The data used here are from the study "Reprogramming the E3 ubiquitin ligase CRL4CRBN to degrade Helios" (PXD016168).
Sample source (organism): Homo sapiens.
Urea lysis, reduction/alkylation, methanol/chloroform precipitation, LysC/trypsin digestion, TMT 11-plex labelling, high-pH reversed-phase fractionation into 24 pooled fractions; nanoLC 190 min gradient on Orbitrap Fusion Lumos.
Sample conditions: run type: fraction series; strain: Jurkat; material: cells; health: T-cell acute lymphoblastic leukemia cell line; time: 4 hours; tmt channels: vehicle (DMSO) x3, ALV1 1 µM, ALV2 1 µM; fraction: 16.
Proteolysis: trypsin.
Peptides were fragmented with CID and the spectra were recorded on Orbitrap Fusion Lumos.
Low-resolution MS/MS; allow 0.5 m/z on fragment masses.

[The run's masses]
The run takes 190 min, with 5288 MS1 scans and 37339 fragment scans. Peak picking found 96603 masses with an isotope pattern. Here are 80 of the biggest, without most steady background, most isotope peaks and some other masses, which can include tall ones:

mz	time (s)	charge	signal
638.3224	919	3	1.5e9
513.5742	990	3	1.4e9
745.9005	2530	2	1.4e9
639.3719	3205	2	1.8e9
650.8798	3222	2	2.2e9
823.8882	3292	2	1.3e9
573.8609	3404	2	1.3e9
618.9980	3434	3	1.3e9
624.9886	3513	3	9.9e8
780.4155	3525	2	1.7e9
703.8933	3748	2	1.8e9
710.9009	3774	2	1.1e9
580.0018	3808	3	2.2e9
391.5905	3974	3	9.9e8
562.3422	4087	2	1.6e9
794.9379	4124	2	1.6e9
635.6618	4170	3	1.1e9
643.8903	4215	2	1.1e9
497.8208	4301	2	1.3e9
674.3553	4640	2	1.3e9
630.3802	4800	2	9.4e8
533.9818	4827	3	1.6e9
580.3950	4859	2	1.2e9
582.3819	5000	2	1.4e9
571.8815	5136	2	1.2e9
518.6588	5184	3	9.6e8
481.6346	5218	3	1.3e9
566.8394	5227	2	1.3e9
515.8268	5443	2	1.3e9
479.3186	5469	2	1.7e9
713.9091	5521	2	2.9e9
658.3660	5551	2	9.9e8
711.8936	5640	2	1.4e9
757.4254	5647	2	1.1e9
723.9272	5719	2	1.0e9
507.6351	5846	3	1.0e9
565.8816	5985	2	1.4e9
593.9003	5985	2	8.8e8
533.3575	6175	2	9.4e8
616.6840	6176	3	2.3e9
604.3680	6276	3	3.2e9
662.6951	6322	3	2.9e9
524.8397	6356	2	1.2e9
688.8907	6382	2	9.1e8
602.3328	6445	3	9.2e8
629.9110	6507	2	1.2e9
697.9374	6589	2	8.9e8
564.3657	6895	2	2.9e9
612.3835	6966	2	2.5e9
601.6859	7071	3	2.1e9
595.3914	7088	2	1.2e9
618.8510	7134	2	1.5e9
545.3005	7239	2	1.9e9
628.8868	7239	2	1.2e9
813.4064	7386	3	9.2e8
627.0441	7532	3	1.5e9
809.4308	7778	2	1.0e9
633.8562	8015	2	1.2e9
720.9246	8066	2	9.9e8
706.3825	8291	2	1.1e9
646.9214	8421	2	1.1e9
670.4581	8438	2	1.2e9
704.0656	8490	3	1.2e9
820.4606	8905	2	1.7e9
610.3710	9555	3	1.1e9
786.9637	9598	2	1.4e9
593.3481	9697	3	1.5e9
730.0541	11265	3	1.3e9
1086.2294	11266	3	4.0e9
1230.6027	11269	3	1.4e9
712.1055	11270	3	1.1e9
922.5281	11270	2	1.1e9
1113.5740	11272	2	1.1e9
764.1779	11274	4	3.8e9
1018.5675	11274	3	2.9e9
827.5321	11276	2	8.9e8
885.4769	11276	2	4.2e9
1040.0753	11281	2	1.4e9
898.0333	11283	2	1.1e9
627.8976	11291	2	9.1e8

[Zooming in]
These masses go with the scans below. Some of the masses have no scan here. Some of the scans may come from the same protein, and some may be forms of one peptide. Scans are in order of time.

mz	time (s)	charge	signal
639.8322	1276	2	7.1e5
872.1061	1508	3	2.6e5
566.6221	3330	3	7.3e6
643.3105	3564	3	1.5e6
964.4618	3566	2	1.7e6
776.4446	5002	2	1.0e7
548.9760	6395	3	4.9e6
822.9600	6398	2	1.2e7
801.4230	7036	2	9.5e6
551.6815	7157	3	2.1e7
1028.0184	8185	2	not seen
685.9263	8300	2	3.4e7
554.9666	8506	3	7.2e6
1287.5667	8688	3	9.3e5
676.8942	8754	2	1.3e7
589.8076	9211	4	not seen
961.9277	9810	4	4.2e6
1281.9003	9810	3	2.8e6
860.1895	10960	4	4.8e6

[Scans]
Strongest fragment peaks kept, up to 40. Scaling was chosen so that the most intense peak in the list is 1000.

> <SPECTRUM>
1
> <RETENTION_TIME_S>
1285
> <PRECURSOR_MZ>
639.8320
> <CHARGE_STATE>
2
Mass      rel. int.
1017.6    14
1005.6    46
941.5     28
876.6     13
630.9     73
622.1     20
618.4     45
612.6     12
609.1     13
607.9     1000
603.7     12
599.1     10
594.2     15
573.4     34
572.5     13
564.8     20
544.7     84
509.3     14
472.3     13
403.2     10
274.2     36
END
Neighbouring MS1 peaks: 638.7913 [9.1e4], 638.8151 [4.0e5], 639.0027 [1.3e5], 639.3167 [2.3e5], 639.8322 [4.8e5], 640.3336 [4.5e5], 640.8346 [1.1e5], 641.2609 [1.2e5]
Matched peaks: 274.2: y2 +VR | 1005.6: b6 | 630.9: p-H2O++
Proposed peptides:
1. (+229.16)-IEQM(+15.99)EEVR 0.90
From: Nischarin (NISCH, Q9Y2I1)

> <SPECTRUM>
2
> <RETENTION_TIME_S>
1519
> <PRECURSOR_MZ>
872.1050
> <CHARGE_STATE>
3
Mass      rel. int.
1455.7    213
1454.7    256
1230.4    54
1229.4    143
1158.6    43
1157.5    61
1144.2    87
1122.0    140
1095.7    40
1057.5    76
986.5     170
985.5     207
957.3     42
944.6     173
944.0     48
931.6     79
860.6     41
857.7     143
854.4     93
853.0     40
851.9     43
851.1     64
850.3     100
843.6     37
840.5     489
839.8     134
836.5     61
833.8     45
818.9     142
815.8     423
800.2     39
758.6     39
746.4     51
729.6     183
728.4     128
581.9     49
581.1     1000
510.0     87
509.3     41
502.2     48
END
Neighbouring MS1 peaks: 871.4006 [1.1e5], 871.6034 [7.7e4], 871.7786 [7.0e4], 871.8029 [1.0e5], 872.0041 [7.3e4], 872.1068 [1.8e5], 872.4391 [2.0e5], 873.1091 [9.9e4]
Matched peaks: 502.2: y4 | 728.4: y6 +PE | 985.5: y9 +GAQ(+0.98) | 1157.5: y11 +GD | 1454.7: y14 +PAE | 581.1: b7++ | 729.6: b10++ +PAE | 815.8: b12++ +GD | 944.0: b15++ +GAQ(+0.98) | 1122.0: b18++ +PEE | 1158.6: y11 13C | 1455.7: y14 13C
Proposed peptides:
1. (+229.16)-VSQGSK(+229.16)DPAEGDGAQ(+0.98)PEETPR 0.90
From: Neutral alpha-glucosidase AB (GANAB, Q14697)

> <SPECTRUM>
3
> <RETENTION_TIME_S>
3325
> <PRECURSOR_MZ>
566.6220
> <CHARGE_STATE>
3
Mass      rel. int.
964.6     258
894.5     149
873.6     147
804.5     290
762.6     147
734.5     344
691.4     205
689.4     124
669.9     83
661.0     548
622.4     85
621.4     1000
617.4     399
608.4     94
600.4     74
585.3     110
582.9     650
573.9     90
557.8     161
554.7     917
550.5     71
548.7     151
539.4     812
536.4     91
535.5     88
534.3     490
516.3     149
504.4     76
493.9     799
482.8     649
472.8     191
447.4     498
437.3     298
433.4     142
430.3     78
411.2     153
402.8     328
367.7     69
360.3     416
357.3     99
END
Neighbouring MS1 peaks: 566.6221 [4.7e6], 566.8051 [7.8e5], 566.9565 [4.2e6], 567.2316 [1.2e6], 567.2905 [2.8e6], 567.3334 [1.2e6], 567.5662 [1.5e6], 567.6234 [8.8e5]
Matched peaks: 360.3: y3 +GQR | 447.4: y4 +S | 534.3: y5 +S | 621.4: y6 +S | 734.5: y7 +L | 367.7: y7++ | 894.5: y8 +C(+57.02) | 504.4: y9++ +L | 691.4: b4 | 804.5: b5 +L | 964.6: b6 +C(+57.02) | 482.8: b6++ | 539.4: b7++ +L | 582.9: b8++ +S | 669.9: b10++ +SS | 762.6: b12++ +GQ | 516.3: y5-H2O | 573.9: b8-H2O++ | 617.4: b9-H2O++ | 661.0: b10-H2O++ | 689.4: b11-H2O++ | 622.4: y6 13C
Proposed peptides:
1. (+229.16)-TVTC(+57.02)LC(+57.02)LSSSGQR 0.99
From: U3 small nucleolar RNA-associated protein 15 homolog (UTP15, Q8TED0)

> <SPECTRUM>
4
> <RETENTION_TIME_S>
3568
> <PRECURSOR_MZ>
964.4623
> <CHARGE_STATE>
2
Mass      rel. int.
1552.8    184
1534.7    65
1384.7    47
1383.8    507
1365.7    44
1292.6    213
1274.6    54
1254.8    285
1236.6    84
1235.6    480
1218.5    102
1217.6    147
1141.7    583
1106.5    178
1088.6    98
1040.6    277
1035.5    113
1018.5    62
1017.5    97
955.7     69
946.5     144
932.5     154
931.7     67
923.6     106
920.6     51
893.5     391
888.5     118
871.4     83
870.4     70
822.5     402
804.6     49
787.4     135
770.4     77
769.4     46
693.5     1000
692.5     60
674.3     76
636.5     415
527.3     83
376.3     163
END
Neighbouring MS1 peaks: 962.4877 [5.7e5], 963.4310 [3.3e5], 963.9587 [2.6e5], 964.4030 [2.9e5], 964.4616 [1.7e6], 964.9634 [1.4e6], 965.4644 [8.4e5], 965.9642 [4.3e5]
Matched peaks: 376.3: y1 +K(+229.16) | 636.5: y3 +PY | 693.5: y4 +G | 822.5: y5 +E | 893.5: y6 +A | 1040.6: y7 +M(+15.99) | 1141.7: y8 +T | 1254.8: y9 +L | 1383.8: y10 +E | 692.5: y10++ | 674.3: b6 | 787.4: b7 +L | 888.5: b8 +T | 1035.5: b9 +M(+15.99) | 1106.5: b10 +A | 1235.6: b11 +E | 1292.6: b12 +G | 1552.8: b14 +PY | 804.6: y5-H2O | 1365.7: y10-H2O | 527.3: b5-H2O | 769.4: b7-H2O | 770.4: b7-NH3 | 870.4: b8-H2O | 871.4: b8-NH3 | 1017.5: b9-H2O | 1088.6: b10-H2O | 1217.6: b11-H2O | 1274.6: b12-H2O | 1534.7: b14-H2O | 955.7: p-H2O++ | 1236.6: b11 13C | 1384.7: y10 13C
Proposed peptides:
1. DENSVELTM(+15.99)AEGPYK(+229.16) 0.99
From: Neutral alpha-glucosidase AB (GANAB, Q14697)

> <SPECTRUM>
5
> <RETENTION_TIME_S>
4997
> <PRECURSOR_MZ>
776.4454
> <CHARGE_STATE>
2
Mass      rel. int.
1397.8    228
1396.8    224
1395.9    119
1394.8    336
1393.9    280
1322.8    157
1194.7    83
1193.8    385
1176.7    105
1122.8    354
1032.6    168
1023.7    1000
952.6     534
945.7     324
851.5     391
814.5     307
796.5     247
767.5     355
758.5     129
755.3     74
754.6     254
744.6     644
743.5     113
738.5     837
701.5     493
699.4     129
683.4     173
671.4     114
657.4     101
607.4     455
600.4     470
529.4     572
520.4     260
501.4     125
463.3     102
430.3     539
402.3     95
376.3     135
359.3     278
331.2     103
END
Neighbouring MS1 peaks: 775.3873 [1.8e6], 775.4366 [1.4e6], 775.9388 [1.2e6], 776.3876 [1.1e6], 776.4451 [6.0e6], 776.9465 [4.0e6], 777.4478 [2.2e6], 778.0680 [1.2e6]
Matched peaks: 376.3: y1 +K(+229.16) | 463.3: y2 +S | 520.4: y3 +G | 607.4: y4 +S | 738.5: y5 +M | 851.5: y6 +I | 952.6: y7 +T | 1023.7: y8 +A | 1122.8: y9 +V | 1193.8: y10 +A | 359.3: b1 +(+229.16)-E | 430.3: b2 +A | 529.4: b3 +V | 600.4: b4 +A | 701.5: b5 +T | 814.5: b6 +I | 945.7: b7 +M | 1032.6: b8 +S | 1176.7: b10 +GS | 683.4: b5-H2O | 796.5: b6-H2O | 331.2: a1 | 402.3: a2 | 501.4: a3 | 767.5: p-H2O++ | 1194.7: y10 13C
Proposed peptides:
1. (+229.16)-EAVATIMSGSK(+229.16) 0.99
From: Isoform 3 of Protein regulator of cytokinesis 1 (PRC1, O43663-3) (or a close relative)

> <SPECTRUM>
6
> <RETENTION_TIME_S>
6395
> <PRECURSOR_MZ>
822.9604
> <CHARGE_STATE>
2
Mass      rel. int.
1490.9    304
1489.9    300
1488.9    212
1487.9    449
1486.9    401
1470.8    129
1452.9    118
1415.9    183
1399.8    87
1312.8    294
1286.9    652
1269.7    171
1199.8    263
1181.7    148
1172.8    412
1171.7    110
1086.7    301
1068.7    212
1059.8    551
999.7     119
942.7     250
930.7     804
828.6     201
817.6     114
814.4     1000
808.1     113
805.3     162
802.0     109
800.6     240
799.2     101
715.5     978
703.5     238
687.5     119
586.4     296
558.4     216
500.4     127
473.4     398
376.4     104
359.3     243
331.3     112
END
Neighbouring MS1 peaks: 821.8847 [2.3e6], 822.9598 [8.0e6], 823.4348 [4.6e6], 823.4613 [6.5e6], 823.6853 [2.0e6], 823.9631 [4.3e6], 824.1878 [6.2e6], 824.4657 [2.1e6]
Matched peaks: 703.5: y7 | 817.6: y8 +N | 930.7: y9 +L | 1059.8: y10 +E | 1172.8: y11 +L | 1286.9: y12 +N | 359.3: b1 +(+229.16)-E | 473.4: b2 +N | 586.4: b3 +L | 715.5: b4 +E | 828.6: b5 +L | 942.7: b6 +N | 999.7: b7 +G | 1086.7: b8 +S | 1199.8: b9 +I | 1312.8: b10 +L | 1399.8: b11 +S | 1470.8: b12 +A | 1269.7: y12-NH3 | 1068.7: b8-H2O | 1181.7: b9-H2O | 1452.9: b12-H2O | 331.3: a1 | 558.4: a3 | 687.5: a4 | 800.6: a5 | 1171.7: a9 | 814.4: p-H2O++
Proposed peptides:
1. (+229.16)-ENLELNGSILSAR 0.99
From: Isoform 3 of Protein regulator of cytokinesis 1 (PRC1, O43663-3)

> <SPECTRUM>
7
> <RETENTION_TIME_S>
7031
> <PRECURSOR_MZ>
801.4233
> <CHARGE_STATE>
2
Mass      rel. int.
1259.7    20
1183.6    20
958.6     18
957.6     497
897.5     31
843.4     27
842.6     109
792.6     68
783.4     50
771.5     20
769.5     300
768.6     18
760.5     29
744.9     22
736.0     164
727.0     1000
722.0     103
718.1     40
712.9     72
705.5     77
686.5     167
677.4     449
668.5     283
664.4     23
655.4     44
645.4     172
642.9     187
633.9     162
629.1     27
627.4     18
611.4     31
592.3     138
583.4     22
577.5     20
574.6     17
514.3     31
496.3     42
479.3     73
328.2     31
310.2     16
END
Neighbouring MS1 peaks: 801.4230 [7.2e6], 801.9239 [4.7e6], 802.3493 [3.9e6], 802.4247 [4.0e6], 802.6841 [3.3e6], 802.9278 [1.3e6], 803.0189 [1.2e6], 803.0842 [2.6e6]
Matched peaks: 645.4: y6 | 760.5: y7 +D | 897.5: y8 +H | 1259.7: y11 +SFQ | 577.5: b3 +(+229.16)-LSF | 705.5: b4 +Q | 842.6: b5 +H | 957.6: b6 +D | 479.3: b6++ | 1183.6: b8 +PE | 592.3: b8++ | 642.9: b9++ +T | 686.5: b10++ +S | 736.0: b11++ +V | 627.4: y6-H2O | 633.9: b9-H2O++ | 727.0: b11-H2O++ | 677.4: a4 or b10-H2O++ | 792.6: p-H2O++ | 843.4: b5 13C | 958.6: b6 13C
Proposed peptides:
1. (+229.16)-LSFQHDPETSVL 0.99
From: Neutral alpha-glucosidase AB (GANAB, Q14697)

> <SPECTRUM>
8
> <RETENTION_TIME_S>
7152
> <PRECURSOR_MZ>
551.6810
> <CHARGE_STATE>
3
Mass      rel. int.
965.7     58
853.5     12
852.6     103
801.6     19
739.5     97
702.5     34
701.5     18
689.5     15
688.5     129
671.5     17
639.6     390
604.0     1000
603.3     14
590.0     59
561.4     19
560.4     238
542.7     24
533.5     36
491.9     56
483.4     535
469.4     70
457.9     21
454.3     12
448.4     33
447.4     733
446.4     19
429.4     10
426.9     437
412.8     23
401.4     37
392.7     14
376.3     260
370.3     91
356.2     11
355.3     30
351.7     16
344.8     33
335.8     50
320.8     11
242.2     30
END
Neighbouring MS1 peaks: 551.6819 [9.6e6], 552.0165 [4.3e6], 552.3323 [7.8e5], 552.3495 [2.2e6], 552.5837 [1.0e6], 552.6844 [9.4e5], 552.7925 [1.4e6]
Matched peaks: 376.3: y1 +K(+229.16) | 447.4: y2 +A | 560.4: y3 +I | 688.5: y4 +Q | 344.8: y4++ | 801.6: y5 +L | 401.4: y5++ | 457.9: y6++ +L | 739.5: b4 | 370.3: b4++ | 852.6: b5 +L | 426.9: b5++ | 965.7: b6 +L | 483.4: b6++ | 604.0: b8++ +QI | 639.6: b9++ +A | 448.4: y2 13C | 561.4: y3 13C | 689.5: y4 13C | 853.5: b5 13C
Proposed peptides:
1. (+229.16)-HC(+57.02)IVLLQIAK(+229.16) 0.99
From: Oxysterol-binding protein-related protein 9 (OSBPL9, Q96SU4)

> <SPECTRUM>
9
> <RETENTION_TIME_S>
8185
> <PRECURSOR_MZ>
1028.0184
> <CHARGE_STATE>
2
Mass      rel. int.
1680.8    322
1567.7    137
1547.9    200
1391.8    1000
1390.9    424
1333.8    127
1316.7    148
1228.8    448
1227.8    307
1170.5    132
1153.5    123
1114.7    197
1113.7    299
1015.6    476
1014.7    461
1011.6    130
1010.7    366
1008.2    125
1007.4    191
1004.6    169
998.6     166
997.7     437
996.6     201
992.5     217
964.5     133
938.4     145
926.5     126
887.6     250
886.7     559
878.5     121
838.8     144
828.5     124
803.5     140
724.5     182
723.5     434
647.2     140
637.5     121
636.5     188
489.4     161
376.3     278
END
Matched peaks: 376.3: y1 +K(+229.16) | 489.4: y2 +I | 636.5: y3 +F | 723.5: y4 +S | 886.7: y5 +Y | 1014.7: y6 +Q | 1113.7: y7 +V | 1227.8: y8 +N | 1390.9: y9 +Y | 838.8: y12++ +EGV | 828.5: b7 | 996.6: y6-H2O | 647.2: b6-H2O | 724.5: y4 13C | 887.6: y5 13C | 1114.7: y7 13C
Proposed peptides:
1. YSEEGVYNVQYSFIK(+229.16) 0.99
From: Palmitoyl-protein thioesterase ABHD10, mitochondrial (ABHD10, Q9NUJ1)

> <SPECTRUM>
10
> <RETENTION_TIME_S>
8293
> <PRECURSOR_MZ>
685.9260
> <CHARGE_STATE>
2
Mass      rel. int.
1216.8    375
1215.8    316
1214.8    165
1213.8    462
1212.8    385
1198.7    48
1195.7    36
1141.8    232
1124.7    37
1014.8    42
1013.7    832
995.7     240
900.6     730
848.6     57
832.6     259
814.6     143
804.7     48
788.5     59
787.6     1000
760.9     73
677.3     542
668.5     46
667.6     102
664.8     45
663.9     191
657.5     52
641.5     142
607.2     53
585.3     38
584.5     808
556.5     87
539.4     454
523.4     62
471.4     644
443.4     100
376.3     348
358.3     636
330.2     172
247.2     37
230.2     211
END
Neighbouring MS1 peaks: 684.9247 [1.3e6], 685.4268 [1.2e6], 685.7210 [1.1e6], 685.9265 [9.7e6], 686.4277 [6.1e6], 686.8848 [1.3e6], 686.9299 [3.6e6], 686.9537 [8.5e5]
Matched peaks: 376.3: y1 +K(+229.16) | 539.4: y2 +Y | 787.6: y4 +TF | 900.6: y5 +L | 1013.7: y6 +L | 358.3: b1 +(+229.16)-Q | 471.4: b2 +L | 584.5: b3 +L | 832.6: b5 +TF | 995.7: b6 +Y | 667.6: b4-H2O | 814.6: b5-H2O | 330.2: a1 | 443.4: a2 | 556.5: a3 | 657.5: a4 | 804.7: a5 | 677.3: p-H2O++ | 585.3: b3 13C | 788.5: y4 13C | 1014.8: y6 13C
Proposed peptides:
1. (+229.16)-QLLTFYK(+229.16) 0.98
From: Nischarin (NISCH, Q9Y2I1)

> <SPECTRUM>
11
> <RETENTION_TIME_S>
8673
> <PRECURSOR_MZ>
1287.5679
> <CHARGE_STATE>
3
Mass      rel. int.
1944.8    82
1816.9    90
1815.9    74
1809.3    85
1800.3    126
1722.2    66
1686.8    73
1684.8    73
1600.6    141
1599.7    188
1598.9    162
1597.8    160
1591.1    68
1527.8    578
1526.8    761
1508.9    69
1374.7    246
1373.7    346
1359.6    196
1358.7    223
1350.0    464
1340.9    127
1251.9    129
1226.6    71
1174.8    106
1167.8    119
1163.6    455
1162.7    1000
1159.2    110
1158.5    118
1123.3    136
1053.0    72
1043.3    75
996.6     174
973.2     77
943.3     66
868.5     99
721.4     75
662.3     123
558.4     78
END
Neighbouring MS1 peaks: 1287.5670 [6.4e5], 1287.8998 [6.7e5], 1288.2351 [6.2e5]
Matched peaks: 662.3: y6 | 1162.7: y11 | 1358.7: y13 +PV | 1526.8: y15 +PA | 1597.8: y16 +A | 1684.8: y17 +S | 558.4: b3 +(+229.16)-QAE | 721.4: b4 +Y | 868.5: b5 +F | 996.6: b6 +Q | 1226.6: b8 +DD | 1373.7: b9 +M(+15.99) | 1599.7: b11 +PE | 1686.8: b12 +S | 1815.9: b13 +E | 1944.8: b14 +E | 973.2: b14++ | 1053.0: b15++ +C(+57.02) | 1167.8: b18++ +ASA | 1251.9: b20++ +PA | 1350.0: b22++ +PV | 1722.2: b29++ | 1508.9: y15-H2O | 1158.5: b18-H2O++ | 1340.9: b22-H2O++ | 1163.6: y11 13C | 1359.6: y13 13C | 1374.7: b9 13C | 1527.8: y15 13C | 1598.9: y16 13C | 1600.6: b11 13C | 1816.9: b13 13C
Proposed peptides:
1. (+229.16)-QAEYFQDDM(+15.99)PESEEC(+57.02)ASAPAPVPQSSTPFSSPQ picked at isotope +1 0.98
From: DDB1- and CUL4-associated factor 11 (DCAF11, Q8TEB1)

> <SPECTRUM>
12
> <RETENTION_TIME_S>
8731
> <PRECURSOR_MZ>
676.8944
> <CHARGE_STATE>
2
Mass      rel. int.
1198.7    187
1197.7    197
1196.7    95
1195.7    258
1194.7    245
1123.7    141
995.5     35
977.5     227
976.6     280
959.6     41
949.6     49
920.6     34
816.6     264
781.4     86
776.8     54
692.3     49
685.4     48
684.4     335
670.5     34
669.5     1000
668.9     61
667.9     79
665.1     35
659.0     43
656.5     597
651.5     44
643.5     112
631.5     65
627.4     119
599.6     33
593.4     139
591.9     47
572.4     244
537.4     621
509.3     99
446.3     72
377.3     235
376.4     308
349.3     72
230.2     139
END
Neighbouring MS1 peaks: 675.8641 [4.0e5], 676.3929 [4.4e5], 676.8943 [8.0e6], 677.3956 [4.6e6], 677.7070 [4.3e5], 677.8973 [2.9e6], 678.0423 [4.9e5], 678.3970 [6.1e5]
Matched peaks: 376.4: y1 +K(+229.16) | 572.4: y3 +PV | 669.5: y4 +P | 816.6: y5 +F | 976.6: y6 +C(+57.02) | 377.3: b1 +(+229.16)-F | 537.4: b2 +C(+57.02) | 684.4: b3 +F | 781.4: b4 +P | 651.5: y4-H2O | 349.3: a1 | 509.3: a2 | 656.5: a3 | 949.6: a6 | 667.9: p-H2O++ | 670.5: y4 13C | 685.4: b3 13C
Proposed peptides:
1. (+229.16)-FC(+57.02)FPPVK(+229.16) 0.99
From: Bifunctional UDP-N-acetylglucosamine 2-epimerase/N-acetylmannosamine kinase (GNE, Q9Y223)

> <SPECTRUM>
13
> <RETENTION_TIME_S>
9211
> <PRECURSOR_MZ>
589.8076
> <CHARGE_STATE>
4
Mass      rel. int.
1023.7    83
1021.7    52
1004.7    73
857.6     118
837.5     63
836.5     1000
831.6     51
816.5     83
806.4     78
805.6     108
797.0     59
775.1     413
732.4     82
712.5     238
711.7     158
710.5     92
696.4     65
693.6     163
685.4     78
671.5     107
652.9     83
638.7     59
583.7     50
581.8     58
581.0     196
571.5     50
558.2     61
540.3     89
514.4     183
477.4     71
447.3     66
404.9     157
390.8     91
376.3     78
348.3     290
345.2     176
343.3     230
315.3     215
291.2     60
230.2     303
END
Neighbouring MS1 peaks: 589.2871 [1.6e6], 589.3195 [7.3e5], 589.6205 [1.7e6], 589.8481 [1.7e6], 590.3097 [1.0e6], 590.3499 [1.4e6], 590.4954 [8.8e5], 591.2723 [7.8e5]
Matched peaks: 685.4: y7 | 343.3: y7++ | 816.5: y8 +M | 477.4: y9++ +H | 775.1: y14++ | 831.6: y15++ +I | 291.2: b3++ +(+229.16)-DVH | 348.3: b4++ +N | 404.9: b5++ +I | 571.5: b8++ +YGL | 652.9: b9++ +Y | 514.4: b11+++ +VH | 836.5: b12++ +M | 558.2: b12+++ | 581.8: b13+++ +A | 345.2: y3 or b1 | 671.5: y18+++ or b16+++ | 693.6: y13++ or b10-H2O++
Proposed peptides:
1. (+229.16)-DVHNIYGLYVHMATAD(-18.01)GLR 0.55
2. (+229.16)-DVHNIYGLYVHMAT(-18.01)ADGLR 0.30
The doubt is over which residue is modified.
From: Neutral alpha-glucosidase AB (GANAB, Q14697)

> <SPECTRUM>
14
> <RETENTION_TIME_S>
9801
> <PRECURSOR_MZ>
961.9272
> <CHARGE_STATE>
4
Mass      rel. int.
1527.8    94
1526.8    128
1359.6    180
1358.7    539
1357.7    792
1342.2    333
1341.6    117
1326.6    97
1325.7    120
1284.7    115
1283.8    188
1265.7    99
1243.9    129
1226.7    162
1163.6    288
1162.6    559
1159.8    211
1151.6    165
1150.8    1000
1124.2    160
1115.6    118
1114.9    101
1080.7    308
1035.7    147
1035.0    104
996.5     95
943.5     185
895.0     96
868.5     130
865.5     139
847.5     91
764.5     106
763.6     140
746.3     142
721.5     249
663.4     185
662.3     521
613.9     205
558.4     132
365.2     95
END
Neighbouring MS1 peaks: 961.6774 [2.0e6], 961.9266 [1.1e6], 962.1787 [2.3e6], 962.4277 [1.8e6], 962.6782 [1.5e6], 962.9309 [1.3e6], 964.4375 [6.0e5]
Matched peaks: 662.3: y6 | 1162.6: y11 | 1526.8: y15 | 558.4: b3 +(+229.16)-QAE | 721.5: b4 +Y | 868.5: b5 +F | 996.5: b6 +Q | 1226.7: b8 +DD | 613.9: b8++ | 1357.7: b9 +M | 1080.7: b16++ | 1124.2: b17++ +S | 1159.8: b18++ +A | 1243.9: b20++ +PA | 1150.8: b18-H2O++ | 1341.6: b22++ or y13-NH3 | 663.4: y6 13C | 1163.6: y11 13C | 1527.8: y15 13C
Proposed peptides:
1. (+229.16)-QAEYFQDDMPESEEC(+57.02)ASAPAPVPQSSTPFSSPQ picked at isotope +1 0.90
From: DDB1- and CUL4-associated factor 11 (DCAF11, Q8TEB1)

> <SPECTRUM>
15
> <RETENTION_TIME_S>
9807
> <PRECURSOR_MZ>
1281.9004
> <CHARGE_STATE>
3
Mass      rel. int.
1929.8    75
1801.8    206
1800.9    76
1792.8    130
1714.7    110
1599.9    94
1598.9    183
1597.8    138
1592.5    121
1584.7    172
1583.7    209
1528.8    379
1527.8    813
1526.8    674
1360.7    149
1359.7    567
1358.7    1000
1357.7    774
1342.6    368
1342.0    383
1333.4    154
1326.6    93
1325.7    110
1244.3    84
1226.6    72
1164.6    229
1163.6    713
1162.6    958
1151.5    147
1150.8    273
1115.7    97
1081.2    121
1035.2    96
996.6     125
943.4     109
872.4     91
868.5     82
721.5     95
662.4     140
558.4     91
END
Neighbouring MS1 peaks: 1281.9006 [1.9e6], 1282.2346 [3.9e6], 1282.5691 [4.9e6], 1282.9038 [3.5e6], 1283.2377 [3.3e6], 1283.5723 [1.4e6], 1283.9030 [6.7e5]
Matched peaks: 662.4: y6 | 1162.6: y11 | 1358.7: y13 +PV | 1526.8: y15 +PA | 1597.8: y16 +A | 558.4: b3 +(+229.16)-QAE | 721.5: b4 +Y | 868.5: b5 +F | 996.6: b6 +Q | 1226.6: b8 +DD | 1357.7: b9 +M | 1583.7: b11 +PE | 1342.0: b22++ | 1800.9: b31++ | 1163.6: y11 13C | 1359.7: y13 13C | 1584.7: b11 13C
Proposed peptides:
1. (+229.16)-QAEYFQDDMPESEEC(+57.02)ASAPAPVPQSSTPFSSPQ 0.90
From: DDB1- and CUL4-associated factor 11 (DCAF11, Q8TEB1)

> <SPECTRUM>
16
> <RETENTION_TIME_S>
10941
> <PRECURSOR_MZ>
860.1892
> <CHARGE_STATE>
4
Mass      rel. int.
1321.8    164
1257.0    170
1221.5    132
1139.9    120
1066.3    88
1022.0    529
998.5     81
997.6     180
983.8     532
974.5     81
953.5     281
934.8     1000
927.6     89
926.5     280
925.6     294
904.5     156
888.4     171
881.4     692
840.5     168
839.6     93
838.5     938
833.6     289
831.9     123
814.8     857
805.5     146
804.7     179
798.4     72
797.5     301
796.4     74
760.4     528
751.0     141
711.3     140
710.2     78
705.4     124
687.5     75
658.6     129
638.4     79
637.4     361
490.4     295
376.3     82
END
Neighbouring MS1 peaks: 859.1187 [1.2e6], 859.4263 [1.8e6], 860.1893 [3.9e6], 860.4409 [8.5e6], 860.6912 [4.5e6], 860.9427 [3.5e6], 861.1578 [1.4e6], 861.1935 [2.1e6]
Matched peaks: 376.3: y1 +K(+229.16) | 490.4: y2 +N | 637.4: y3 +F | 797.5: y4 +C(+57.02) | 926.5: y5 +E | 997.6: y6 +A | 833.6: b13++ | 658.6: b16+++ +PPI | 1066.3: b18++ +SA | 711.3: b18+++ | 1139.9: b19++ +F | 1221.5: b20++ +Y | 814.8: b20+++ | 1257.0: b21++ +A | 934.8: b23+++ +EC(+57.02) | 983.8: b24+++ +F | 760.4: b19+++ or b5-H2O | 838.5: b21+++ or y12++ | 638.4: y3 13C | 798.4: y4 13C | 927.6: y5 13C | 998.5: y6 13C
Proposed peptides:
1. (+229.16)-NSVTFVAEQVSHHPPISAFYAEC(+57.02)FNK(+229.16) 0.90
From: Oxysterol-binding protein-related protein 9 (OSBPL9, Q96SU4)

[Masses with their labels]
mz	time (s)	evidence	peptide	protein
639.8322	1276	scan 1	(+229.16)-IEQM(+15.99)EEVR	NISCH
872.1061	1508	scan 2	(+229.16)-VSQGSK(+229.16)DPAEGDGAQ(+0.98)PEETPR	GANAB
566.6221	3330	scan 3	(+229.16)-TVTC(+57.02)LC(+57.02)LSSSGQR	UTP15
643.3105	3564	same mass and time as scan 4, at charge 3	DENSVELTM(+15.99)AEGPYK(+229.16)	GANAB
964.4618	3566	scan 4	DENSVELTM(+15.99)AEGPYK(+229.16)	GANAB
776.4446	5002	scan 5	(+229.16)-EAVATIMSGSK(+229.16)	PRC1 (or a close relative)
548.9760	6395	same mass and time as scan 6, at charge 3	(+229.16)-ENLELNGSILSAR	PRC1
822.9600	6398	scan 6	(+229.16)-ENLELNGSILSAR	PRC1
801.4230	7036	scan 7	(+229.16)-LSFQHDPETSVL	GANAB
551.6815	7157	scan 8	(+229.16)-HC(+57.02)IVLLQIAK(+229.16)	OSBPL9
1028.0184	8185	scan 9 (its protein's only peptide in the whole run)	YSEEGVYNVQYSFIK(+229.16)	ABHD10 (rests on one peptide)
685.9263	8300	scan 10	(+229.16)-QLLTFYK(+229.16)	NISCH
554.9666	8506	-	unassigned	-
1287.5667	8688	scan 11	(+229.16)-QAEYFQDDM(+15.99)PESEEC(+57.02)ASAPAPVPQSSTPFSSPQ picked at isotope +1	DCAF11
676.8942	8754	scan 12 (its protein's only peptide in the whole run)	(+229.16)-FC(+57.02)FPPVK(+229.16)	GNE (rests on one peptide)
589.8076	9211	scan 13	(+229.16)-DVHNIYGLYVHMATAD(-18.01)GLR (site uncertain)	GANAB
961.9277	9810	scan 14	(+229.16)-QAEYFQDDMPESEEC(+57.02)ASAPAPVPQSSTPFSSPQ picked at isotope +1	DCAF11
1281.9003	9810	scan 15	(+229.16)-QAEYFQDDMPESEEC(+57.02)ASAPAPVPQSSTPFSSPQ	DCAF11
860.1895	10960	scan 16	(+229.16)-NSVTFVAEQVSHHPPISAFYAEC(+57.02)FNK(+229.16)	OSBPL9

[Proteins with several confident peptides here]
- Scans 1 and 10: 2 peptides of Nischarin (NISCH, Q9Y2I1). These scans cover residues 389-396 and 837-843 of its 1504 residues.
- Scans 2, 4, 7 and 13: 4 peptides of Neutral alpha-glucosidase AB (GANAB, Q14697). These scans cover residues 134-148, 186-206, 570-588 and 915-926 of its 944 residues.
- Scans 5 and 6: 2 peptides of Isoform 3 of Protein regulator of cytokinesis 1 (PRC1, O43663-3). These scans cover residues 217-227 and 506-518 of its 525 residues. 1 of the peptides could also come from a close relative.
- Scans 8 and 16: 2 peptides of Oxysterol-binding protein-related protein 9 (OSBPL9, Q96SU4). These scans cover residues 172-181 and 490-515 of its 736 residues.